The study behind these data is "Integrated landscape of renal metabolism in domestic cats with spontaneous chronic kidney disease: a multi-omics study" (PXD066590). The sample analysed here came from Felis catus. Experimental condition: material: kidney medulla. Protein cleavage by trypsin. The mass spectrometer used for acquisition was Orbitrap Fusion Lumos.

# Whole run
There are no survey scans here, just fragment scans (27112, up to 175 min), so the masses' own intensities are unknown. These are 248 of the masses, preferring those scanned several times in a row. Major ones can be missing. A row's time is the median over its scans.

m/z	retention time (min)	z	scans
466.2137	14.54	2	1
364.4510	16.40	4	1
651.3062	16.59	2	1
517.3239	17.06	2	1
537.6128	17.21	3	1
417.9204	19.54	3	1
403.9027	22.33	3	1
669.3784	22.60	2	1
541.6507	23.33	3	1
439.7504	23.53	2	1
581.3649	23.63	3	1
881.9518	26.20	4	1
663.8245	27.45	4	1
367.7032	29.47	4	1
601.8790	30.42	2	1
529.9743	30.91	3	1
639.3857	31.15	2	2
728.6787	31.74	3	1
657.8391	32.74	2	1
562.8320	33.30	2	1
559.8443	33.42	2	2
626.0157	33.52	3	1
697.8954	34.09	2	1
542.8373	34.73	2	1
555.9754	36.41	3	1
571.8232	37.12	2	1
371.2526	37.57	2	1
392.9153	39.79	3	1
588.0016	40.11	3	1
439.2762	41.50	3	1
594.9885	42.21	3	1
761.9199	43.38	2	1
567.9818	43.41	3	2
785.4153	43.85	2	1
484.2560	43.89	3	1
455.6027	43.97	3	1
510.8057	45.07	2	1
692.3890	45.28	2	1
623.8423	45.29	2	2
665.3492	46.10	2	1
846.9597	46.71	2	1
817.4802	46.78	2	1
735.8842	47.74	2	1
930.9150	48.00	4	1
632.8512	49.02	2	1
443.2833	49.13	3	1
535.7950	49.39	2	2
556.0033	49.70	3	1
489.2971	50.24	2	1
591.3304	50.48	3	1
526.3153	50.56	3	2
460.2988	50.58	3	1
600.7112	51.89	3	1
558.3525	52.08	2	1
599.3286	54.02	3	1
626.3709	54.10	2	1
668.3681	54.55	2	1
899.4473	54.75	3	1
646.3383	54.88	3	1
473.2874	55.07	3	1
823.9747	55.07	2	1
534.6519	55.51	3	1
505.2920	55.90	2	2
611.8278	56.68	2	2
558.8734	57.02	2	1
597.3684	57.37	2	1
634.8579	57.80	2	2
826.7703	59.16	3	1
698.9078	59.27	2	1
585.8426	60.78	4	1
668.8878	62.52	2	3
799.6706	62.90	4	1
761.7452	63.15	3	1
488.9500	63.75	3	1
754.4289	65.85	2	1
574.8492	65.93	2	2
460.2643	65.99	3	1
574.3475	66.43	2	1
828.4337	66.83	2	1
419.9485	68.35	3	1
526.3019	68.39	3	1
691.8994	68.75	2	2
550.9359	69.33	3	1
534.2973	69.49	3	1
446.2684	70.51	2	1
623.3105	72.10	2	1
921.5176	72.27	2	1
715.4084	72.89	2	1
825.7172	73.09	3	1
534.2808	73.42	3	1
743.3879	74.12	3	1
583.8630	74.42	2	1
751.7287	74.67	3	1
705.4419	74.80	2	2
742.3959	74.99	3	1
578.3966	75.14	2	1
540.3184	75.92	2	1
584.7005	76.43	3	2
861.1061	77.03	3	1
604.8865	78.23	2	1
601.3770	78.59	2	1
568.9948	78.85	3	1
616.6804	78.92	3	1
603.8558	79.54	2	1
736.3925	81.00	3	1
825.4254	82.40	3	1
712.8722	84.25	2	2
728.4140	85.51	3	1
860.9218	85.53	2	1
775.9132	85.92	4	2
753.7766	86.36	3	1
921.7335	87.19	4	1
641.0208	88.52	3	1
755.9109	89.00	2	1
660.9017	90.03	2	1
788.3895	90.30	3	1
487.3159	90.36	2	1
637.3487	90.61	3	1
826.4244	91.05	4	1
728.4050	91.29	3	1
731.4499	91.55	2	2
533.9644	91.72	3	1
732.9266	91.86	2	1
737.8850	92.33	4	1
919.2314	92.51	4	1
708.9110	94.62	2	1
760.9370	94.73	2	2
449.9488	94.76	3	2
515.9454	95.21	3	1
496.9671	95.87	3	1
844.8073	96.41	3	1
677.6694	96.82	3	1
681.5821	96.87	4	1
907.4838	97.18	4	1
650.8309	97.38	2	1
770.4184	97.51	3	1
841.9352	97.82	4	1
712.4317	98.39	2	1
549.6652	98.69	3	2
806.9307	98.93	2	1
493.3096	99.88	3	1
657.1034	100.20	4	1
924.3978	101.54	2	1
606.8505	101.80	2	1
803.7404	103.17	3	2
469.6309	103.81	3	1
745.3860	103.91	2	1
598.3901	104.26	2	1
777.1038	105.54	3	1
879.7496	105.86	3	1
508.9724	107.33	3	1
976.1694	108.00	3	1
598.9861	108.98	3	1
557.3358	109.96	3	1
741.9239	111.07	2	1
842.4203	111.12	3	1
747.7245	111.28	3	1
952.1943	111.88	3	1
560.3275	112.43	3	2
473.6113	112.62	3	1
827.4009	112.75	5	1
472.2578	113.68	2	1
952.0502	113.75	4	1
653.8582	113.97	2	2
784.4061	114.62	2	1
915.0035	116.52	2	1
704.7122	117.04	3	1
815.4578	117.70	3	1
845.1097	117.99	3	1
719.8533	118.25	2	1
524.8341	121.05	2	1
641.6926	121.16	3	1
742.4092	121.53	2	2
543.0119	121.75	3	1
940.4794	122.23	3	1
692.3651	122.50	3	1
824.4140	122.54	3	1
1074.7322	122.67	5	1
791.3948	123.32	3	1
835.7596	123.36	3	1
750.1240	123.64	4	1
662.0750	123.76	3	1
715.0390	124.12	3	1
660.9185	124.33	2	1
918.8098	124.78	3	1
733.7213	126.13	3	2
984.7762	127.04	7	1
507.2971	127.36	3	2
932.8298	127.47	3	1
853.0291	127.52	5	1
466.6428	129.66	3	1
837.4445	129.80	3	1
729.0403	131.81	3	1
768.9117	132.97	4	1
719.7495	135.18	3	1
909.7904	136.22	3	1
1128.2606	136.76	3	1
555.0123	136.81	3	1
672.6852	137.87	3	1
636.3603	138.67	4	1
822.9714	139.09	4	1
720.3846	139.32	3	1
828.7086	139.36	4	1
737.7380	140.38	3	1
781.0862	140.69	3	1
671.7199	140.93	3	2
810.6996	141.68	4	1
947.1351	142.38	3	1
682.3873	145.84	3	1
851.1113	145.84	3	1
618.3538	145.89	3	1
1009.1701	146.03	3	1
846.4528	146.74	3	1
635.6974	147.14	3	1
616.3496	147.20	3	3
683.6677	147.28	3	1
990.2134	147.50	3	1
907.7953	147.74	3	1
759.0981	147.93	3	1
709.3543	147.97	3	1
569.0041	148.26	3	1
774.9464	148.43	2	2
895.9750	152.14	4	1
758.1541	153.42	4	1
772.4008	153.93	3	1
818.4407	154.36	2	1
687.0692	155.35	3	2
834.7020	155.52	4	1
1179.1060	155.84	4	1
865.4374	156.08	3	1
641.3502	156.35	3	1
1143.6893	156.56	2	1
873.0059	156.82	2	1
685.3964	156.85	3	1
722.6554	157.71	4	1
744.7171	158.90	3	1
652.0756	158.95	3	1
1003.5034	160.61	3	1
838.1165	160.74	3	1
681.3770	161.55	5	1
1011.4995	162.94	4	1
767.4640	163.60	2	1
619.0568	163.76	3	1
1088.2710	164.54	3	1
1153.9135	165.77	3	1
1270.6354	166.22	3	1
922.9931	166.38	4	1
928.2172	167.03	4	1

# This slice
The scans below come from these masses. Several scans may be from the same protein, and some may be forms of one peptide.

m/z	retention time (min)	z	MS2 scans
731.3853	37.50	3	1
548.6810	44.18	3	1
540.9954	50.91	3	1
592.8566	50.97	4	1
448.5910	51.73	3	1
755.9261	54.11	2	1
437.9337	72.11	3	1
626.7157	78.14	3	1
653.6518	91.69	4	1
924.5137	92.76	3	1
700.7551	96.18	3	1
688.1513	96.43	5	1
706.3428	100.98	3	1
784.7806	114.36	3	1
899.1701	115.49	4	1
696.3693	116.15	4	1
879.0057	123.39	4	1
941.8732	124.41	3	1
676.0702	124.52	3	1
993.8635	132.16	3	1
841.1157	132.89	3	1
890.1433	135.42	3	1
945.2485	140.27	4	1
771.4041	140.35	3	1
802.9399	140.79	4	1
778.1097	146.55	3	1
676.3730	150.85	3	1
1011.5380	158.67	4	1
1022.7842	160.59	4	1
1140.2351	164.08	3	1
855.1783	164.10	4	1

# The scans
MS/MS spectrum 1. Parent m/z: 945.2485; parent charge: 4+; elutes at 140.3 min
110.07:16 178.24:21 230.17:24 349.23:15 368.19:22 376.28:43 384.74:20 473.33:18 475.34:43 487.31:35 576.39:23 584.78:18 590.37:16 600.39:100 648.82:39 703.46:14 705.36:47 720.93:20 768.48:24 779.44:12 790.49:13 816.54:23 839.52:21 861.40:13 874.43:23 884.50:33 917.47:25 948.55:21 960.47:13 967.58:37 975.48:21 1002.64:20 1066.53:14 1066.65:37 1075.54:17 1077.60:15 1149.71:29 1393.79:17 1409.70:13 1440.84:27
Assignments:
* 376.28 = y1+
* 576.39 = y3+
* 790.49 = y5+
* 948.55 = y7+
* 1077.60 = y8+
* 779.44 = y13++
* 861.40 = b7+
* 960.47 = b8+
* 584.78 = b10++
* 648.82 = b11++
* 1409.70 = b12+
* 705.36 = b12++
* 975.48 = b18++
* 1075.54 = b20++
* 1066.53 = b20-H2O++
* 368.19 = internal PGVN
* 110.07 = imm H
* 230.17 = cleaved tag
Proposed peptide: (+229.16)-MEGGGAEVHAQLPSLEGGLSAPGVNLEGTDVSLK(+229.16) (strong, 90%)
Protein: PDZ domain-containing protein (AHNAK, A0ABI8ARC1)

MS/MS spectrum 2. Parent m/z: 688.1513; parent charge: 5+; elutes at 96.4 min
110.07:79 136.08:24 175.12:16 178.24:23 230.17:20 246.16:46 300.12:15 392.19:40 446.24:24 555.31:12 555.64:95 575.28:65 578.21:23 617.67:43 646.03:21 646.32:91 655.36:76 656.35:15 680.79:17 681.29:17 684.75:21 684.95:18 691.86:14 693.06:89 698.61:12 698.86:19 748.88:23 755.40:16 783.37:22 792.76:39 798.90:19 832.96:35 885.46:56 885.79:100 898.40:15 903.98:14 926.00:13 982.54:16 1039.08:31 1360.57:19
Assignments:
* 175.12 = y1+
* 246.16 = y2+
* 446.24 = y4+
* 575.28 = y5+
* 646.32 = y6+
* 783.37 = y7+
* 392.19 = y7++
* 898.40 = y8+
* 1360.57 = y12+
* 680.79 = y12++
* 832.96 = b8++
* 555.64 = b8+++
* 926.00 = b9++
* 617.67 = b9+++
* 982.54 = b10++
* 655.36 = b10+++
* 1039.08 = b11++
* 693.06 = b11+++
* 792.76 = b14+++
* 885.46 = b16+++
* 684.75 = parent-NH3^5
* 300.12 = internal PSD
* 578.21 = internal PSDYD
* 110.07 = imm H
* 136.08 = imm Y
* 230.17 = cleaved tag
* 681.29 = y12++ isotope
* 684.95 = parent-NH3^5 isotope
* 885.79 = b16+++ isotope
Proposed peptide: (+229.16)-MDK(+229.16)EETK(+229.16)DWILPSDYDHAEAEAR (very strong, 99%)
Protein: Calumenin (CALU, A0ABI7WYY8)

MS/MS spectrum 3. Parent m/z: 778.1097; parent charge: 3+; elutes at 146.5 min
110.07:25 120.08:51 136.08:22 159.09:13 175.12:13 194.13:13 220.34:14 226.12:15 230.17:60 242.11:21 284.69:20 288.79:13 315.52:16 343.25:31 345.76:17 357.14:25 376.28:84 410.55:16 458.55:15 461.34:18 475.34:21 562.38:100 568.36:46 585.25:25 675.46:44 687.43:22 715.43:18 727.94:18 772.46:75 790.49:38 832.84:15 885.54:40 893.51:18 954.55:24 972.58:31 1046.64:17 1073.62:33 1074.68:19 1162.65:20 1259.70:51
Assignments:
* 376.28 = y1+
* 475.34 = y2+
* 562.38 = y3+
* 675.46 = y4+
* 790.49 = y5+
* 1162.65 = y9+
* 1259.70 = y10+
* 343.25 = b1+
* 568.36 = b3+
* 715.43 = b4+
* 772.46 = b5+
* 885.54 = b6+
* 972.58 = b7+
* 1073.62 = b8+
* 954.55 = b7-H2O+
* 226.12 = internal PQ
* 242.11 = internal PGS
* 357.14 = internal PGSD
* 585.25 = internal PGSDLD
* 120.08 = imm F
* 230.17 = cleaved tag
Proposed peptide: (+229.16)-LPQFGISTPGSDLDISVK(+229.16) (very strong, 99%)
Protein: PDZ domain-containing protein (AHNAK, A0ABI8ARC1)

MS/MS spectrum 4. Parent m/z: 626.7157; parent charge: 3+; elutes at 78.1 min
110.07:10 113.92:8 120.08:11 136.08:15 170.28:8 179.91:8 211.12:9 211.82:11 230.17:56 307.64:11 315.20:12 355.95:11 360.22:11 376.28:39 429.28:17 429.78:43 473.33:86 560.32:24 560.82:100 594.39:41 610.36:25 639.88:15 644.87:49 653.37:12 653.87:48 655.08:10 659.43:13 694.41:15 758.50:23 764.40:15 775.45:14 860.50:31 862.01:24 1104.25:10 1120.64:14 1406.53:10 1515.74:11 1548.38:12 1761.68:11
Assignments:
* 376.28 = y1+
* 473.33 = y2+
* 659.43 = y4+
* 758.50 = y5+
* 775.45 = y10++
* 429.78 = b4++
* 1120.64 = b6+
* 560.82 = b6++
* 610.36 = b7++
* 653.87 = b8++
* 644.87 = b8-H2O++
* 694.41 = b9-H2O++
* 120.08 = imm F
* 230.17 = cleaved tag
Proposed peptide: (+229.16)-VK(+229.16)GDFDVSVPK(+229.16) (very strong, 99%)
Protein: PDZ domain-containing protein (AHNAK, A0ABI8ARC1)

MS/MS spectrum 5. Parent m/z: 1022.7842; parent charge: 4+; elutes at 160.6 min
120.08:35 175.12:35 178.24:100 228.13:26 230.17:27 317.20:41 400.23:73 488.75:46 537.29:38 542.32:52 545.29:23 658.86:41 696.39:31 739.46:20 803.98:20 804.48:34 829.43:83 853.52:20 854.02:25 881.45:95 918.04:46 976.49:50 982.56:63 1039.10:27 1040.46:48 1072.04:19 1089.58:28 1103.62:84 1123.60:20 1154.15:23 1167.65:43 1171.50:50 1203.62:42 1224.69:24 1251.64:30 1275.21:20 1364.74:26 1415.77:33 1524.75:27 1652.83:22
Assignments:
* 175.12 = y1+
* 400.23 = y3+
* 537.29 = y4+
* 1040.46 = y8+
* 1171.50 = y9+
* 317.20 = b1+
* 542.32 = b4+
* 696.39 = b6+
* 739.46 = b11++
* 803.98 = b12++
* 853.52 = b13++
* 918.04 = b14++
* 982.56 = b15++
* 1039.10 = b16++
* 1103.62 = b17++
* 1167.65 = b18++
* 230.17 = cleaved tag
* 804.48 = b12++ isotope
* 854.02 = b13++ isotope
Proposed peptide: (+229.16)-SPGAPGPLTLK(+229.16)EVEELEQLTQQLMQDMEHPQR (very strong, 99%)
Protein: Zyxin (ZYX, A0ABI7YCF8)

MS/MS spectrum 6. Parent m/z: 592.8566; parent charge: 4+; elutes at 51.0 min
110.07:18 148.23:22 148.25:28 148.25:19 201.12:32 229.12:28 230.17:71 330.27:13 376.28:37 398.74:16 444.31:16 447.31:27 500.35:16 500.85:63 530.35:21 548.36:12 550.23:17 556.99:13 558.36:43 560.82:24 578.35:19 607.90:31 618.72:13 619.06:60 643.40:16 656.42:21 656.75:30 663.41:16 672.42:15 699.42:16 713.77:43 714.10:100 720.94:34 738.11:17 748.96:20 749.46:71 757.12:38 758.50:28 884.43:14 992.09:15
Assignments:
* 376.28 = y1+
* 530.35 = y3+
* 444.31 = y4++
* 500.85 = y5++
* 558.36 = y6++
* 607.90 = y7++
* 672.42 = y8++
* 720.94 = y9++
* 749.46 = y10++
* 619.06 = y11+++
* 656.75 = y12+++
* 714.10 = y14+++
* 757.12 = y15+++
* 229.12 = b2+
* 663.41 = y8-H2O++
* 201.12 = a2+
* 643.40 = internal GDLK(+229.16)
* 230.17 = cleaved tag
Proposed peptide: VEGDLK(+229.16)GPEVDIK(+229.16)GPK(+229.16) (very strong, 99%)
Protein: PDZ domain-containing protein (AHNAK, A0ABI8ARC1)

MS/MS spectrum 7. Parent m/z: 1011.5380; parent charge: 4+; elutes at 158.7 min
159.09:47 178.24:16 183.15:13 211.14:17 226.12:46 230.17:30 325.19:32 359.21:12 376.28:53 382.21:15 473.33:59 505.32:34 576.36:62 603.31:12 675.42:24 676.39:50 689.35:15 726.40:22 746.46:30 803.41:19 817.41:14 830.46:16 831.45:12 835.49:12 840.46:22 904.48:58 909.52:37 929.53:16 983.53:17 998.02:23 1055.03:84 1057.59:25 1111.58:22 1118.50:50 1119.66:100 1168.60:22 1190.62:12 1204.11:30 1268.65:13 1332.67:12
Assignments:
* 376.28 = y1+
* 505.32 = y2+
* 576.36 = y3+
* 675.42 = y4+
* 746.46 = y5+
* 909.52 = y6+
* 1119.66 = y8+
* 359.21 = b1+
* 676.39 = b4+
* 830.46 = b6+
* 929.53 = b7+
* 1057.59 = b8+
* 726.40 = b12++
* 904.48 = b15++
* 1055.03 = b17++
* 1111.58 = b18++
* 1168.60 = b19++
* 1204.11 = b20++
* 1332.67 = b22++
* 831.45 = b14-NH3++
* 183.15 = internal PI-CO
* 211.14 = internal PI
* 382.21 = internal PGVQ
* 159.09 = imm W
* 230.17 = cleaved tag
Proposed peptide: (+229.16)-ELGFPGVQIGSHINEWDLNAQELFPIYAVAEK(+229.16) (very strong, 99%)
Protein: 2-amino-3-carboxymuconate-6-semialdehyde decarboxylase (ACMSD, A0ABI7Y5Y0)

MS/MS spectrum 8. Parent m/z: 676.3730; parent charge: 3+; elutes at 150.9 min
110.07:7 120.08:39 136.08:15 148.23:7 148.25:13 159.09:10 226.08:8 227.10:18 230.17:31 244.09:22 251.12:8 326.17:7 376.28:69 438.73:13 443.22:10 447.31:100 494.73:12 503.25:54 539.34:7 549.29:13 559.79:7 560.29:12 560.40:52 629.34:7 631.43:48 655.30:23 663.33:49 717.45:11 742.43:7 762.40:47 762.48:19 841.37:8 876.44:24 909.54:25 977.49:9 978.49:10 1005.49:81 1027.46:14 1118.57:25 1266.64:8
Assignments:
* 376.28 = y1+
* 447.31 = y2+
* 560.40 = y3+
* 631.43 = y4+
* 762.48 = y5+
* 909.54 = y6+
* 549.29 = b3+
* 663.33 = b4+
* 762.40 = b5+
* 876.44 = b6+
* 1005.49 = b7+
* 1118.57 = b8+
* 977.49 = a7+
* 226.08 = internal NE-H2O
* 244.09 = internal NE
* 120.08 = imm F
* 230.17 = cleaved tag
* 978.49 = a7+ isotope
Proposed peptide: (+229.16)-TSMNVNEIFMAIAK(+229.16) (very strong, 99%)
Protein: RAB5A, member RAS oncogene family (RAB5A, A0ABI7X7R5)

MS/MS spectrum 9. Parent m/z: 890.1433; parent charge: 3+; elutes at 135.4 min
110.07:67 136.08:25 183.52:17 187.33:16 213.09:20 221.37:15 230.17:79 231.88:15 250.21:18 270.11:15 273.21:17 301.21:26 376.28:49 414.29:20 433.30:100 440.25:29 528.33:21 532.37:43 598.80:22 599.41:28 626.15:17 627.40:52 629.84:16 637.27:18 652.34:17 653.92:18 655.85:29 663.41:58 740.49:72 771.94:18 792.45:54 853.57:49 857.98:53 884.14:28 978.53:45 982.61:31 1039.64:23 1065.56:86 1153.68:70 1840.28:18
Assignments:
* 376.28 = y1+
* 433.30 = y2+
* 532.37 = y3+
* 663.41 = y4+
* 792.45 = y5+
* 978.53 = y6+
* 1065.56 = y7+
* 652.34 = y9++
* 301.21 = b1+
* 414.29 = b2+
* 528.33 = b3+
* 627.40 = b4+
* 740.49 = b5+
* 853.57 = b6+
* 982.61 = b7+
* 1039.64 = b8+
* 1153.68 = b9+
* 273.21 = a1+
* 599.41 = a4+
* 884.14 = parent-H2O+++
* 213.09 = internal PD
* 110.07 = imm H
* 230.17 = cleaved tag
Proposed peptide: (+229.16)-AINVLLEGNPDTHSWEMVGK(+229.16) (very strong, 99%)
Protein: UBA domain-containing protein (UBAP2L, A0ABI7Z7F6)

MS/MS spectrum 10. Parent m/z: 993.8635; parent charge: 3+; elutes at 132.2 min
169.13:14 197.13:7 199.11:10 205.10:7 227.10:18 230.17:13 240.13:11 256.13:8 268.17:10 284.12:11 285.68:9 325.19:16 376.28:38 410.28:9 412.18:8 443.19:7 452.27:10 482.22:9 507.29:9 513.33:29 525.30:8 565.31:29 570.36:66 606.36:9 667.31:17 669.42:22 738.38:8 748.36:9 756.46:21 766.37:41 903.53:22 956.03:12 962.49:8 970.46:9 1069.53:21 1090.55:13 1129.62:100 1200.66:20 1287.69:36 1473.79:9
Assignments:
* 376.28 = y1+
* 513.33 = y2+
* 570.36 = y3+
* 285.68 = y3++
* 669.42 = y4+
* 756.46 = y5+
* 903.53 = y6+
* 452.27 = y6++
* 1129.62 = y8+
* 565.31 = y8++
* 1200.66 = y9+
* 1287.69 = y10+
* 1473.79 = y12+
* 956.03 = y17++
* 205.10 = b2+
* 970.46 = b10+
* 1069.53 = b11+
* 169.13 = internal VP-CO
* 197.13 = internal VP
* 199.11 = internal PT
* 227.10 = internal PE
* 256.13 = internal PTG
* 268.17 = internal PVA
* 284.12 = internal GPE
* 325.19 = internal QVP
* 412.18 = internal PEGQ
* 482.22 = internal PTGPE
* 525.30 = internal PVAGLS
* 230.17 = cleaved tag
Proposed peptide: FGVPTGPEGQVPVAGLSVSAPEFSVGHK(+229.16) (strong, 90%)
Protein: PDZ domain-containing protein (AHNAK, A0ABI8ARC1)

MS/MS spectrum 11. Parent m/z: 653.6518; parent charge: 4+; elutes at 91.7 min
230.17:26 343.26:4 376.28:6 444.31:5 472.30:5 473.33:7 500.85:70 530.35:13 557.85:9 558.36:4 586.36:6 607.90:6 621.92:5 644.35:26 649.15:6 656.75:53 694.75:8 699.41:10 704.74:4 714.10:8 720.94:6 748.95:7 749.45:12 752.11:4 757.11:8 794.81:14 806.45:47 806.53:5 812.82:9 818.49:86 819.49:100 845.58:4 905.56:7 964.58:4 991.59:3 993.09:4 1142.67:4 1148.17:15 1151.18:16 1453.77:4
Assignments:
* 376.28 = y1+
* 473.33 = y2+
* 530.35 = y3+
* 444.31 = y4++
* 500.85 = y5++
* 607.90 = y7++
* 720.94 = y9++
* 749.45 = y10++
* 656.75 = y12+++
* 714.10 = y14+++
* 757.11 = y15+++
* 343.26 = b1+
* 472.30 = b2+
* 644.35 = b4+
* 557.85 = b6++
* 586.36 = b7++
* 699.41 = b9++
* 748.95 = b10++
* 806.45 = b11++
* 694.75 = b13+++
* 649.15 = parent-H2O++++
* 230.17 = cleaved tag
Proposed peptide: (+229.16)-LEGDLK(+229.16)GPEVDLK(+229.16)GPK(+229.16) (very strong, 99%)
Protein: PDZ domain-containing protein (AHNAK, A0ABI8ARC1)

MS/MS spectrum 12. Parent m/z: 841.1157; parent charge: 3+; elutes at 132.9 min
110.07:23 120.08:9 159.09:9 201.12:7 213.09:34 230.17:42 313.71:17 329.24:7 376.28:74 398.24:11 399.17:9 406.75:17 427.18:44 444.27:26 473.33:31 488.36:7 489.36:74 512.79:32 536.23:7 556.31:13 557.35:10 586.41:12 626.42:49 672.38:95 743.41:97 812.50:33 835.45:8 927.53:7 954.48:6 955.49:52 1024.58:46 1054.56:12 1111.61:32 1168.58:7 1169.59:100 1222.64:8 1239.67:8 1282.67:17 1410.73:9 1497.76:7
Assignments:
* 376.28 = y1+
* 489.36 = y2+
* 626.42 = y3+
* 313.71 = y3++
* 812.50 = y4+
* 406.75 = y4++
* 927.53 = y5+
* 1024.58 = y6+
* 512.79 = y6++
* 1111.61 = y7+
* 556.31 = y7++
* 1239.67 = y8+
* 329.24 = b1+
* 444.27 = b2+
* 557.35 = b3+
* 672.38 = b4+
* 743.41 = b5+
* 955.49 = b7+
* 1054.56 = b8+
* 1169.59 = b9+
* 1282.67 = b10+
* 1410.73 = b11+
* 1497.76 = b12+
* 398.24 = y4-NH3++
* 1222.64 = y8-NH3+
* 213.09 = internal PD
* 399.17 = internal PDW
* 427.18 = internal PDVD
* 536.23 = internal PDWH
* 110.07 = imm H
* 159.09 = imm W
* 230.17 = cleaved tag
Proposed peptide: (+229.16)-VDIDAPDVDIQSPDWHLK(+229.16) (very strong, 99%)
Protein: PDZ domain-containing protein (AHNAK, A0ABI8ARC1)

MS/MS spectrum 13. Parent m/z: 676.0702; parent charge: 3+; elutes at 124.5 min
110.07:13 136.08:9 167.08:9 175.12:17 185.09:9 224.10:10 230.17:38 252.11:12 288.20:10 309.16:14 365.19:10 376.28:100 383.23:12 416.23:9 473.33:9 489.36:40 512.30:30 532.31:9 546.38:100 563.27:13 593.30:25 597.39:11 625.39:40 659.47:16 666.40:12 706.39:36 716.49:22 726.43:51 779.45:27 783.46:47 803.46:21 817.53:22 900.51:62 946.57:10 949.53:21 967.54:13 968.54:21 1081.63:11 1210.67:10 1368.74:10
Assignments:
* 376.28 = y1+
* 489.36 = y2+
* 546.38 = y3+
* 659.47 = y4+
* 716.49 = y5+
* 817.53 = y6+
* 946.57 = y7+
* 512.30 = b3+
* 625.39 = b4+
* 726.43 = b5+
* 783.46 = b6+
* 967.54 = b8+
* 949.53 = b8-H2O+
* 597.39 = a4+
* 167.08 = internal PS-H2O
* 185.09 = internal PS
* 230.17 = cleaved tag
Proposed peptide: (+229.16)-GPQITGPSLETGLGLK(+229.16) (very strong, 99%)
Protein: PDZ domain-containing protein (AHNAK, A0ABI8ARC1)

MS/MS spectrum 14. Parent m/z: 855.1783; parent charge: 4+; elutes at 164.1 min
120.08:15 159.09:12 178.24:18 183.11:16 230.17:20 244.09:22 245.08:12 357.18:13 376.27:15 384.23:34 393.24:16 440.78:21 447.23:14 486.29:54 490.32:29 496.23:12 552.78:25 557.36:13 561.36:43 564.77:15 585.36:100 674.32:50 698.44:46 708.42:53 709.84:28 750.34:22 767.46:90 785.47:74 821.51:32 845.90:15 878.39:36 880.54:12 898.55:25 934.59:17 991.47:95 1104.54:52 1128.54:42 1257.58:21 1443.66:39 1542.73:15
Assignments:
* 447.23 = y4+
* 750.34 = y7+
* 878.39 = y8+
* 1128.54 = y10+
* 564.77 = y10++
* 1257.58 = y11+
* 1443.66 = y12+
* 1542.73 = y13+
* 486.29 = b4+
* 585.36 = b5+
* 698.44 = b6+
* 785.47 = b7+
* 898.55 = b8+
* 767.46 = b7-H2O+
* 880.54 = b8-H2O+
* 557.36 = a5+
* 244.09 = internal EN
* 245.08 = internal DE
* 120.08 = imm F
* 159.09 = imm W
* 230.17 = cleaved tag
Proposed peptide: (+229.16)-AGGAVLSILDEMENVFVWEHLQSSEGQSR (strong, 90%)
Protein: Mannose receptor C type 2 (MRC2, A0ABI7YSA7)
Likely interfering peptide: (+229.16)-M(+15.99)LQEDELQDAVLLLFANK(+229.16)/3 at m/z 855.47, with y1+ 376.27, y2+ 490.32, y3+ 561.36, y4+ 708.42, y5+ 821.51, y6+ 934.59, b6+ 991.47, b7+ 1104.54

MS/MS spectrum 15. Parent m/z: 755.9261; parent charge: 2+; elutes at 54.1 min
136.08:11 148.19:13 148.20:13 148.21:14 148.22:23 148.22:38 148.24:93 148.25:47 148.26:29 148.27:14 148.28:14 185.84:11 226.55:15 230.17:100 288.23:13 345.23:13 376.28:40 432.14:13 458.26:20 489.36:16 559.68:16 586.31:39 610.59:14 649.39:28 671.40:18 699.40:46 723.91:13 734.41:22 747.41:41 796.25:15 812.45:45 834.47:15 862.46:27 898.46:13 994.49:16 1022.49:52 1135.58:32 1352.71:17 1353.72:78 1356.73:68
Assignments:
* 376.28 = y1+
* 489.36 = y2+
* 649.39 = y3+
* 812.45 = y4+
* 458.26 = b3+
* 586.31 = b4+
* 699.40 = b5+
* 862.46 = b6+
* 1022.49 = b7+
* 1135.58 = b8+
* 671.40 = a5+
* 834.47 = a6+
* 994.49 = a7+
* 747.41 = parent-NH3++
* 136.08 = imm Y
* 230.17 = cleaved tag
Proposed peptide: (+229.16)-GGNQLYC(+57.02)IK(+229.16) (very strong, 99%)
Protein: Complement component C6 (C6, A0ABI7YTL9)

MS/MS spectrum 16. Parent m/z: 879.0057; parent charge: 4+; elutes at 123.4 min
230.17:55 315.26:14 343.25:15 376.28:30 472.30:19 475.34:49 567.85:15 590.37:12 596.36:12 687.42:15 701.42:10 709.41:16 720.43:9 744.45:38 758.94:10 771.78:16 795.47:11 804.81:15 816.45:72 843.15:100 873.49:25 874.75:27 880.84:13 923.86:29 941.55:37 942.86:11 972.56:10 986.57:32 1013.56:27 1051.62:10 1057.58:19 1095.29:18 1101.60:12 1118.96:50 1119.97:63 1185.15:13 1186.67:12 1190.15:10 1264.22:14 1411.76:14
Assignments:
* 376.28 = y1+
* 475.34 = y2+
* 590.37 = y3+
* 687.42 = y4+
* 744.45 = y5+
* 873.49 = y6+
* 986.57 = y7+
* 1101.60 = y8+
* 1411.76 = y12+
* 941.55 = y14++
* 1190.15 = y19++
* 1057.58 = y24+++
* 343.25 = b1+
* 472.30 = b2+
* 567.85 = b6++
* 596.36 = b7++
* 709.41 = b9++
* 758.94 = b10++
* 816.45 = b11++
* 1051.62 = b13++
* 701.42 = b13+++
* 720.43 = b14+++
* 771.78 = b16+++
* 804.81 = b17+++
* 1264.22 = b18++
* 843.15 = b18+++
* 880.84 = b19+++
* 923.86 = b20+++
* 942.86 = b21+++
* 1013.56 = b23+++
* 315.26 = a1+
* 874.75 = parent-NH3++++
* 230.17 = cleaved tag
Proposed peptide: (+229.16)-IEGTFK(+229.16)GPEVDLK(+229.16)GPGVDIEGPDVK(+229.16) (very strong, 99%)
Protein: PDZ domain-containing protein (AHNAK, A0ABI8ARC1)

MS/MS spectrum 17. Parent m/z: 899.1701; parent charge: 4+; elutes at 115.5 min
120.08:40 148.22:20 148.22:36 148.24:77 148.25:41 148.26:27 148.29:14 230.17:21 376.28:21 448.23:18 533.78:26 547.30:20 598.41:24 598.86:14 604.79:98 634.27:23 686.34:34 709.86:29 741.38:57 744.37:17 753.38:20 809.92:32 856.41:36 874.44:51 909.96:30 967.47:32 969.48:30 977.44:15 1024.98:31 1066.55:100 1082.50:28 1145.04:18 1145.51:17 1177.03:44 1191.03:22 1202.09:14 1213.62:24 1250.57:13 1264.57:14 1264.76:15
Assignments:
* 448.23 = y3+
* 547.30 = y4+
* 741.38 = y6+
* 856.41 = y7+
* 969.48 = y8+
* 1066.55 = y9+
* 533.78 = y9++
* 1213.62 = y10+
* 634.27 = b3+
* 604.79 = b6++
* 709.86 = b8++
* 753.38 = b9++
* 809.92 = b10++
* 874.44 = b11++
* 909.96 = b12++
* 967.47 = b13++
* 1024.98 = b14++
* 1082.50 = b15++
* 1191.03 = b17++
* 1264.57 = b18++
* 744.37 = b9-H2O++
* 120.08 = imm F
* 230.17 = cleaved tag
Proposed peptide: (+229.16)-C(+57.02)EDC(+57.02)GK(+229.16)PLSIEADDN(+0.98)GC(+57.02)FPLDGHVLC(+57.02)R (strong, 95%)
Protein: Zyxin (ZYX, A0ABI7YCF8)

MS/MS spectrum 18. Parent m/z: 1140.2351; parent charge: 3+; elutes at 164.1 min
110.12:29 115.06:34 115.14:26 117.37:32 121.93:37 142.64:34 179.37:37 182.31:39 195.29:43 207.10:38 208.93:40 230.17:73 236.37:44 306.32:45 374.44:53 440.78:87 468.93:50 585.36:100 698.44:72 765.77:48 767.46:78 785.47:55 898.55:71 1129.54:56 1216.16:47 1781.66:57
Assignments:
* 585.36 = b5+
* 698.44 = b6+
* 785.47 = b7+
* 898.55 = b8+
* 767.46 = b7-H2O+
* 230.17 = cleaved tag
Proposed peptide: (+229.16)-AGGAVLSILDEMENVFVWEHLQSSEGQSR at M+1 (weak, 50%)
Protein: Mannose receptor C type 2 (MRC2, A0ABI7YSA7), if the peptide is right

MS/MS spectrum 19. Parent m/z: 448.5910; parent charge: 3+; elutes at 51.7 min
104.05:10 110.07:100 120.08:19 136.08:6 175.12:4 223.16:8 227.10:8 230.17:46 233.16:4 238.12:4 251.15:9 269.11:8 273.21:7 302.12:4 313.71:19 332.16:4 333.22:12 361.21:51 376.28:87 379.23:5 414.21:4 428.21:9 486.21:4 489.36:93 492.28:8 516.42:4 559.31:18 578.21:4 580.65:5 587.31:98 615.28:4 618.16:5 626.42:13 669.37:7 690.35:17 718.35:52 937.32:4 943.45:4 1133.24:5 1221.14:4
Assignments:
* 376.28 = y1+
* 489.36 = y2+
* 626.42 = y3+
* 313.71 = y3++
* 379.23 = y4++
* 492.28 = y6++
* 361.21 = b1+
* 587.31 = b3+
* 718.35 = b4+
* 428.21 = b5++
* 333.22 = a1+
* 559.31 = a3+
* 690.35 = a4+
* 223.16 = internal HL-CO
* 227.10 = internal PE
* 251.15 = internal HL
* 269.11 = internal MH
* 104.05 = imm M
* 110.07 = imm H
* 230.17 = cleaved tag
Proposed peptide: (+229.16)-MPEMHLK(+229.16) (very strong, 99%)
Protein: PDZ domain-containing protein (AHNAK, A0ABI8ARC1)

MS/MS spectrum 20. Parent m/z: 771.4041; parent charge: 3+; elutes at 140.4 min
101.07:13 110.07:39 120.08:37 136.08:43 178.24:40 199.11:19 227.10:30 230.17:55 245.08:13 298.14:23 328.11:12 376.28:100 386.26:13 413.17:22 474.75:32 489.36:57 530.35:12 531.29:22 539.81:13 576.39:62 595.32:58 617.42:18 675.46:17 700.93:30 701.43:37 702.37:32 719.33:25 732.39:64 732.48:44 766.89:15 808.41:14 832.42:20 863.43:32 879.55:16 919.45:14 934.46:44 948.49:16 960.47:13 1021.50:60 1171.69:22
Assignments:
* 376.28 = y1+
* 489.36 = y2+
* 576.39 = y3+
* 675.46 = y4+
* 732.48 = y5+
* 879.55 = y6+
* 732.39 = b5+
* 863.43 = b6+
* 934.46 = b7+
* 1021.50 = b8+
* 199.11 = internal PE-CO
* 227.10 = internal PE
* 298.14 = internal PEA
* 413.17 = internal PEAD
* 120.08 = imm F
* 230.17 = cleaved tag
Proposed peptide: (+229.16)-GPSFNMASPEADFGVSLK(+229.16) (very strong, 99%)
Protein: PDZ domain-containing protein (AHNAK, A0ABI8ARC1)

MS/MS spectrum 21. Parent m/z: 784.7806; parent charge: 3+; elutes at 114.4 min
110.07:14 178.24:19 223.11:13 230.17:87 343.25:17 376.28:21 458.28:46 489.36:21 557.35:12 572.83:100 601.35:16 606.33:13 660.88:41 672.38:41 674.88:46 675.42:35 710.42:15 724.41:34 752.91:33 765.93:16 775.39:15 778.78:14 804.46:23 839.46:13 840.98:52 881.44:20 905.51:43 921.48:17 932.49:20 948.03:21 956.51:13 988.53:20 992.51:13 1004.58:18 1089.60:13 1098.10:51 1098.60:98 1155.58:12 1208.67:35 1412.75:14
Assignments:
* 376.28 = y1+
* 489.36 = y2+
* 675.42 = y4+
* 804.46 = y5+
* 905.51 = y6+
* 1004.58 = y7+
* 1208.67 = y9+
* 840.98 = y11++
* 948.03 = y13++
* 343.25 = b1+
* 458.28 = b2+
* 557.35 = b3+
* 672.38 = b4+
* 572.83 = b6++
* 601.35 = b7++
* 674.88 = b8++
* 724.41 = b9++
* 839.46 = b11++
* 932.49 = b13++
* 765.93 = b10-H2O++
* 778.78 = parent-H2O+++
* 230.17 = cleaved tag
Proposed peptide: (+229.16)-IDVDK(+229.16)DGFVTEGELK(+229.16) (very strong, 99%)
Protein: a variant or close relative of Calumenin (CALU, A0ABI7WYY8)

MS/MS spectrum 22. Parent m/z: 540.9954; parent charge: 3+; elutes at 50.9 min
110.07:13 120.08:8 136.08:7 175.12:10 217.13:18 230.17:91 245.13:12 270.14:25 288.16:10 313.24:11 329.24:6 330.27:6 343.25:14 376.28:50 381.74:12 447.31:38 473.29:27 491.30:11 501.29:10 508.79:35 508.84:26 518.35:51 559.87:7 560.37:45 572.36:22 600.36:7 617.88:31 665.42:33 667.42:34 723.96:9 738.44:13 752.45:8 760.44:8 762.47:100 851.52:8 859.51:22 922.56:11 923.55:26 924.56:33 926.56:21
Assignments:
* 376.28 = y1+
* 447.31 = y2+
* 518.35 = y3+
* 665.42 = y4+
* 762.47 = y5+
* 381.74 = y5++
* 560.37 = y6++
* 617.88 = y7++
* 667.42 = y8++
* 723.96 = y9++
* 288.16 = b3+
* 859.51 = b6+
* 270.14 = b3-H2O+
* 217.13 = internal PF-CO
* 245.13 = internal PF
* 473.29 = internal DK(+229.16)
* 572.36 = internal VDK(+229.16)
* 120.08 = imm F
* 230.17 = cleaved tag
Proposed peptide: SSLVDK(+229.16)PFAAK(+229.16) (very strong, 99%)
Protein: LIM zinc-binding domain-containing protein (FHL2, A0ABI7W450)

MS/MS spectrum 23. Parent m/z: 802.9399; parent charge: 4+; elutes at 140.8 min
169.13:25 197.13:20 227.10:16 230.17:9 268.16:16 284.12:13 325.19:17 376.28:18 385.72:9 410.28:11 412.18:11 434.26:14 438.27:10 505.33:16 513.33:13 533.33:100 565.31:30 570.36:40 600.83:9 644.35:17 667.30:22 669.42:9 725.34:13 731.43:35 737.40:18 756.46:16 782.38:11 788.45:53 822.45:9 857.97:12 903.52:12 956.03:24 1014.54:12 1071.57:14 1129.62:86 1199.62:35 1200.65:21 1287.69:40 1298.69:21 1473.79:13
Compared with scan 10, this peptide measures about 229.16 Da heavier. Shared peaks include scan 10's y5+, y6+, y8+, y8++, y9+, y10+, y12+ and y17++. Moved by the same mass: that scan's b2+ to 434.26, b10+ to 1199.62, b11+ to 1298.69.
Assignments:
* 376.28 = y1+
* 513.33 = y2+
* 570.36 = y3+
* 669.42 = y4+
* 756.46 = y5+
* 903.52 = y6+
* 1129.62 = y8+
* 565.31 = y8++
* 1200.65 = y9+
* 600.83 = y9++
* 1287.69 = y10+
* 644.35 = y10++
* 1473.79 = y12+
* 737.40 = y12++
* 822.45 = y14++
* 857.97 = y15++
* 956.03 = y17++
* 434.26 = b2+
* 533.33 = b3+
* 731.43 = b5+
* 788.45 = b6+
* 1014.54 = b8+
* 1071.57 = b9+
* 1199.62 = b10+
* 1298.69 = b11+
* 505.33 = a3+
* 169.13 = internal VP-CO
* 197.13 = internal VP
* 227.10 = internal PE
* 268.16 = internal PVA
* 284.12 = internal GPE
* 325.19 = internal QVP
* 412.18 = internal PEGQ
* 438.27 = internal PVAGL
* 230.17 = cleaved tag
Proposed peptide: (+229.16)-FGVPTGPEGQVPVAGLSVSAPEFSVGHK(+229.16) (very strong, 99%)
Protein: PDZ domain-containing protein (AHNAK, A0ABI8ARC1)

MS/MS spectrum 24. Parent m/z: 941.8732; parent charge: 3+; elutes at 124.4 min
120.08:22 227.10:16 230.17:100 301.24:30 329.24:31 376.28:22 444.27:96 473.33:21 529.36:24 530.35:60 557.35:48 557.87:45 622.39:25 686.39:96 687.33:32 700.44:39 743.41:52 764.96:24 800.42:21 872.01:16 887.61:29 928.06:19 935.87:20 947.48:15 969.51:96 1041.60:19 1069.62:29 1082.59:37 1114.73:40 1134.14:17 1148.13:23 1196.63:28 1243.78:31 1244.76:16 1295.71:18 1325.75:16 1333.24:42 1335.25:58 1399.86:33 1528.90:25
Assignments:
* 376.28 = y1+
* 473.33 = y2+
* 530.35 = y3+
* 887.61 = y4+
* 529.36 = y6++
* 1114.73 = y7+
* 557.87 = y7++
* 1243.78 = y8+
* 622.39 = y8++
* 1399.86 = y10+
* 700.44 = y10++
* 1528.90 = y11+
* 764.96 = y11++
* 928.06 = y14++
* 1069.62 = y17++
* 1134.14 = y18++
* 329.24 = b1+
* 444.27 = b2+
* 557.35 = b3+
* 686.39 = b4+
* 743.41 = b5+
* 969.51 = b7+
* 1082.59 = b8+
* 1196.63 = b9+
* 1295.71 = b10+
* 301.24 = a1+
* 935.87 = parent-H2O+++
* 227.10 = internal PE
* 230.17 = cleaved tag
Proposed peptide: (+229.16)-VDIEGPEINVEGVEGGLK(+229.16)GPK(+229.16) (very strong, 99%)
Protein: PDZ domain-containing protein (AHNAK, A0ABI8ARC1)

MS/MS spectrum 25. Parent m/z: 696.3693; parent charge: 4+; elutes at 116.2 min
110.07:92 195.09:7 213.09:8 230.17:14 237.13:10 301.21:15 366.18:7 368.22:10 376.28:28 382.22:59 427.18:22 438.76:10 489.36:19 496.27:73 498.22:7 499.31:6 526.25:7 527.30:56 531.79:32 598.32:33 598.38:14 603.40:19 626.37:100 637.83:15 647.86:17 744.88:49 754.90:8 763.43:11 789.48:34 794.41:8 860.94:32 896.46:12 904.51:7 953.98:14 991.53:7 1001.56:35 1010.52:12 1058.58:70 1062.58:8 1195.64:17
Assignments:
* 376.28 = y1+
* 489.36 = y2+
* 603.40 = y3+
* 789.48 = y4+
* 904.51 = y5+
* 1001.56 = y6+
* 1058.58 = y7+
* 1195.64 = y8+
* 598.32 = y8++
* 647.86 = y9++
* 754.90 = y11++
* 860.94 = y13++
* 896.46 = y14++
* 953.98 = y15++
* 1010.52 = y16++
* 301.21 = b1+
* 527.30 = b3+
* 626.37 = b4+
* 763.43 = b5+
* 382.22 = b5++
* 438.76 = b6++
* 991.53 = b7+
* 496.27 = b7++
* 1062.58 = b8+
* 531.79 = b8++
* 637.83 = b10++
* 744.88 = b12++
* 794.41 = b13++
* 499.31 = a3+
* 598.38 = a4+
* 195.09 = internal HG
* 213.09 = internal PD
* 237.13 = internal VH
* 366.18 = internal EVH
* 427.18 = internal PDVD
* 526.25 = internal PDVDV
* 110.07 = imm H
* 230.17 = cleaved tag
Proposed peptide: (+229.16)-APEVHLDAPDVDVHGPDWNLK(+229.16) (very strong, 99%)
Protein: PDZ domain-containing protein (AHNAK, A0ABI8ARC1)

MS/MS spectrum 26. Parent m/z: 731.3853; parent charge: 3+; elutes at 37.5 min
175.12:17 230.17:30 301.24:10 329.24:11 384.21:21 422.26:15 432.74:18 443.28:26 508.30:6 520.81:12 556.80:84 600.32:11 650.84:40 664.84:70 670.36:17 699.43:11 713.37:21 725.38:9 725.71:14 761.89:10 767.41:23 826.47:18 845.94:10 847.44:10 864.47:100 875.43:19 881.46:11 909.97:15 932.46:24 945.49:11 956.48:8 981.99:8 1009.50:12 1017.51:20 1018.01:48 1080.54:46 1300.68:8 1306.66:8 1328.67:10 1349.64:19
Assignments:
* 175.12 = y1+
* 670.36 = y7+
* 767.41 = y8+
* 384.21 = y8++
* 864.47 = y9+
* 432.74 = y9++
* 1080.54 = y11+
* 1349.64 = y14+
* 875.43 = y17++
* 932.46 = y18++
* 329.24 = b1+
* 443.28 = b2+
* 422.26 = b5++
* 556.80 = b8++
* 600.32 = b9++
* 1328.67 = b10+
* 664.84 = b10++
* 713.37 = b11++
* 761.89 = b12++
* 845.94 = b14++
* 881.46 = b15++
* 909.97 = b16++
* 945.49 = b17++
* 847.44 = y9-NH3+
* 826.47 = b5-NH3+
* 301.24 = a1+
* 1300.68 = a10+
* 725.38 = parent-H2O+++
* 725.71 = parent-NH3+++
* 230.17 = cleaved tag
Proposed peptide: (+229.16)-VNPFRPGDSEPPPAAGAQR (very strong, 99%)
Protein: Zyxin (ZYX, A0ABI7YCF8)

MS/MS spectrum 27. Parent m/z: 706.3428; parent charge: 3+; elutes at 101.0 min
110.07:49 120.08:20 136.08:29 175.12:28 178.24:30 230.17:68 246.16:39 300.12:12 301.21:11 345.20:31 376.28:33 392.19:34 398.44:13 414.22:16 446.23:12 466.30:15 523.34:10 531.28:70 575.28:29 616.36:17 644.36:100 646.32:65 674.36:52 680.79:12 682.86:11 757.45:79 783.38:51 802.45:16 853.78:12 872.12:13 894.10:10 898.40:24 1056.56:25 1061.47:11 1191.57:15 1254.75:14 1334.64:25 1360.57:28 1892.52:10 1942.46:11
Against scan 2, this peptide measures about 1319.71 Da lighter. Recurring here: scan 2's y4+, y5+, y6+, y7+, y7++, y8+, y12+ and y12++.
Assignments:
* 175.12 = y1+
* 246.16 = y2+
* 446.23 = y4+
* 575.28 = y5+
* 646.32 = y6+
* 783.38 = y7+
* 392.19 = y7++
* 898.40 = y8+
* 1061.47 = y9+
* 1360.57 = y12+
* 680.79 = y12++
* 345.20 = b1+
* 531.28 = b2+
* 644.36 = b3+
* 757.45 = b4+
* 1056.56 = b7+
* 1334.64 = b9+
* 616.36 = a3+
* 300.12 = internal PSD
* 110.07 = imm H
* 136.08 = imm Y
* 230.17 = cleaved tag
Proposed peptide: (+229.16)-DWILPSDYDHAEAEAR (very strong, 99%)
Protein: Calumenin (CALU, A0ABI7WYY8)

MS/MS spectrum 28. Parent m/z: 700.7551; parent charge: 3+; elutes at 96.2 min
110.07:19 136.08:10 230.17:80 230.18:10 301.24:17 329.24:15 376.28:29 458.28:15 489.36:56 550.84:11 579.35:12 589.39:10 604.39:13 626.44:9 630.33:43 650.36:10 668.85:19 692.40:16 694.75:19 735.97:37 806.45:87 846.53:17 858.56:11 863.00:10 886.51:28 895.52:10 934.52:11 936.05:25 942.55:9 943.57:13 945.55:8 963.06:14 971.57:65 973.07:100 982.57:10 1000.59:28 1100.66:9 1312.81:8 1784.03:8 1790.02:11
Assignments:
* 376.28 = y1+
* 489.36 = y2+
* 604.39 = y3+
* 943.57 = y6+
* 1000.59 = y7+
* 735.97 = y9++
* 886.51 = y12++
* 329.24 = b1+
* 458.28 = b2+
* 630.33 = b4+
* 1100.66 = b6+
* 550.84 = b6++
* 579.35 = b7++
* 692.40 = b9++
* 806.45 = b11++
* 863.00 = b12++
* 982.57 = y7-H2O+
* 301.24 = a1+
* 694.75 = parent-H2O+++
* 230.17 = cleaved tag
Proposed peptide: (+229.16)-VEGDLK(+229.16)GPEIDIK(+229.16) (very strong, 99%)
Protein: PDZ domain-containing protein (AHNAK, A0ABI8ARC1)

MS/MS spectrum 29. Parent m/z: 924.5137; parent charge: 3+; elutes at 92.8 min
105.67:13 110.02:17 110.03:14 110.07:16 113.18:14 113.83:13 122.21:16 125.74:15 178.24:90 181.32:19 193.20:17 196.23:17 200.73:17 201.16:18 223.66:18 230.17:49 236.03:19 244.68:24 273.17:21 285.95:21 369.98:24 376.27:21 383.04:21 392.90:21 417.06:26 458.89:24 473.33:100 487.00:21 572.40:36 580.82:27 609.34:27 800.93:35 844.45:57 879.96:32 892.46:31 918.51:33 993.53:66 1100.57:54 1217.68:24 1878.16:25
Assignments:
* 376.27 = y1+
* 473.33 = y2+
* 572.40 = y3+
* 580.82 = b7++
* 1217.68 = b8+
* 609.34 = b8++
* 800.93 = b12++
* 844.45 = b13++
* 879.96 = b14++
* 993.53 = b16++
* 1100.57 = b18++
* 918.51 = parent-H2O+++
* 230.17 = cleaved tag
Proposed peptide: (+229.16)-GSGGEWK(+229.16)GPQASSALNVDVPK(+229.16) (strong, 90%)
Protein: PDZ domain-containing protein (AHNAK, A0ABI8ARC1)

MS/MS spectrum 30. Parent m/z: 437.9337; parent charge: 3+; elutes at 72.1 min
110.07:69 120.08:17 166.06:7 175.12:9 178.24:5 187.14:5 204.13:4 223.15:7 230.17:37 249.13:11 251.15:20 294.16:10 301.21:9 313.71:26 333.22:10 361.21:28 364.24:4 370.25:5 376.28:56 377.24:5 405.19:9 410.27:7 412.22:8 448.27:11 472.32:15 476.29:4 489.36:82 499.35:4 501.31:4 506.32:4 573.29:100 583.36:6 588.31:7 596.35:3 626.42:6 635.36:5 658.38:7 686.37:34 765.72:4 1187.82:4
Assignments:
* 376.28 = y1+
* 489.36 = y2+
* 626.42 = y3+
* 313.71 = y3++
* 370.25 = y4++
* 476.29 = y6++
* 361.21 = b1+
* 573.29 = b3+
* 686.37 = b4+
* 412.22 = b5++
* 333.22 = a1+
* 658.38 = a4+
* 223.15 = internal LH-CO
* 251.15 = internal LH
* 364.24 = internal LHL
* 110.07 = imm H
* 230.17 = cleaved tag
Proposed peptide: (+229.16)-MPDLHLK(+229.16) (very strong, 99%)
Protein: PDZ domain-containing protein (AHNAK, A0ABI8ARC1)

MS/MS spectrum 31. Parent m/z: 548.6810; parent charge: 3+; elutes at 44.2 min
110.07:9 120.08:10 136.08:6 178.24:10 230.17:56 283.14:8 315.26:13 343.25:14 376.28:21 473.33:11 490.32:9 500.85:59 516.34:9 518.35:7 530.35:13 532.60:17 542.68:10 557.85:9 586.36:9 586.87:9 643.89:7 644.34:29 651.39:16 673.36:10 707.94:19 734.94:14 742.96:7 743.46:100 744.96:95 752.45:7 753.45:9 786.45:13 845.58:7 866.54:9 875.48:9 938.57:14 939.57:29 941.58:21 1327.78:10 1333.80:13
Assignments:
* 376.28 = y1+
* 473.33 = y2+
* 530.35 = y3+
* 500.85 = y5++
* 586.87 = y7++
* 651.39 = y8++
* 343.25 = b1+
* 644.34 = b4+
* 557.85 = b6++
* 586.36 = b7++
* 315.26 = a1+
* 542.68 = parent-H2O+++
* 230.17 = cleaved tag
Proposed peptide: (+229.16)-LEGDLK(+229.16)GPK(+229.16) (very strong, 99%)
Protein: PDZ domain-containing protein (AHNAK, A0ABI8ARC1)

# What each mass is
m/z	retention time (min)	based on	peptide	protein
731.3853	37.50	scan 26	(+229.16)-VNPFRPGDSEPPPAAGAQR	ZYX
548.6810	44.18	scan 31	(+229.16)-LEGDLK(+229.16)GPK(+229.16)	AHNAK
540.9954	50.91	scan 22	SSLVDK(+229.16)PFAAK(+229.16)	FHL2
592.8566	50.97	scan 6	VEGDLK(+229.16)GPEVDIK(+229.16)GPK(+229.16)	AHNAK
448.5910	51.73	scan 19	(+229.16)-MPEMHLK(+229.16)	AHNAK
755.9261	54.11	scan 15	(+229.16)-GGNQLYC(+57.02)IK(+229.16)	Complement component C6 (A0ABI7YTL9)
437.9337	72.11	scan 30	(+229.16)-MPDLHLK(+229.16)	AHNAK
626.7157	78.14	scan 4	(+229.16)-VK(+229.16)GDFDVSVPK(+229.16)	AHNAK
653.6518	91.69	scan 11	(+229.16)-LEGDLK(+229.16)GPEVDLK(+229.16)GPK(+229.16)	AHNAK
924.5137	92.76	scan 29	(+229.16)-GSGGEWK(+229.16)GPQASSALNVDVPK(+229.16)	AHNAK
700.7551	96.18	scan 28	(+229.16)-VEGDLK(+229.16)GPEIDIK(+229.16)	AHNAK
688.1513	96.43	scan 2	(+229.16)-MDK(+229.16)EETK(+229.16)DWILPSDYDHAEAEAR	CALU
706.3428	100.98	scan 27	(+229.16)-DWILPSDYDHAEAEAR	CALU
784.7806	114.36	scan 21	(+229.16)-IDVDK(+229.16)DGFVTEGELK(+229.16)	a variant or close relative of CALU
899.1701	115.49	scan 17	(+229.16)-C(+57.02)EDC(+57.02)GK(+229.16)PLSIEADDN(+0.98)GC(+57.02)FPLDGHVLC(+57.02)R	ZYX
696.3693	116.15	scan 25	(+229.16)-APEVHLDAPDVDVHGPDWNLK(+229.16)	AHNAK
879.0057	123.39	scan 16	(+229.16)-IEGTFK(+229.16)GPEVDLK(+229.16)GPGVDIEGPDVK(+229.16)	AHNAK
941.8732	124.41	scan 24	(+229.16)-VDIEGPEINVEGVEGGLK(+229.16)GPK(+229.16)	AHNAK
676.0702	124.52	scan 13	(+229.16)-GPQITGPSLETGLGLK(+229.16)	AHNAK
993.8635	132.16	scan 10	FGVPTGPEGQVPVAGLSVSAPEFSVGHK(+229.16)	AHNAK
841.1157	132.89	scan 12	(+229.16)-VDIDAPDVDIQSPDWHLK(+229.16)	AHNAK
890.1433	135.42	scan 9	(+229.16)-AINVLLEGNPDTHSWEMVGK(+229.16)	UBAP2L
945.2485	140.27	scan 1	(+229.16)-MEGGGAEVHAQLPSLEGGLSAPGVNLEGTDVSLK(+229.16)	AHNAK
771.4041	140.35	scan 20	(+229.16)-GPSFNMASPEADFGVSLK(+229.16)	AHNAK
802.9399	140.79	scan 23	(+229.16)-FGVPTGPEGQVPVAGLSVSAPEFSVGHK(+229.16)	AHNAK
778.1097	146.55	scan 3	(+229.16)-LPQFGISTPGSDLDISVK(+229.16)	AHNAK
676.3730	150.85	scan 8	(+229.16)-TSMNVNEIFMAIAK(+229.16)	RAB5A
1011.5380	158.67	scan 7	(+229.16)-ELGFPGVQIGSHINEWDLNAQELFPIYAVAEK(+229.16)	ACMSD
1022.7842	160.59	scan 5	(+229.16)-SPGAPGPLTLK(+229.16)EVEELEQLTQQLMQDMEHPQR	ZYX
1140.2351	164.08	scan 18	(+229.16)-AGGAVLSILDEMENVFVWEHLQSSEGQSR at M+1 (only a guess)	MRC2, if the peptide is right
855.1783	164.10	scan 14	(+229.16)-AGGAVLSILDEMENVFVWEHLQSSEGQSR	MRC2

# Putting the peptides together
- Scans 1, 3, 4, 6, 10, 11, 12, 13, 16, 19, 20, 23, 24, 25, 28, 29, 30 and 31: 17 peptides of PDZ domain-containing protein (AHNAK, A0ABI8ARC1). These scans cover residues 316-343, 378-393, 2479-2496, 2591-2606, 2719-2734, 3427-3435, 3440-3460, 3497-3517, 3722-3728, 4106-4112, 4397-4409, 4722-4757, 5107-5140, 5268-5285, 5415-5432 and 5462-5482 of its 5751 residues.
- Scans 2, 21 and 27: 3 peptides of Calumenin (CALU, A0ABI7WYY8) or of its close relatives.
- Scans 5, 17 and 26: 3 peptides of Zyxin (ZYX, A0ABI7YCF8). These scans cover residues 372-390, 685-716 and 878-904 of its 913 residues.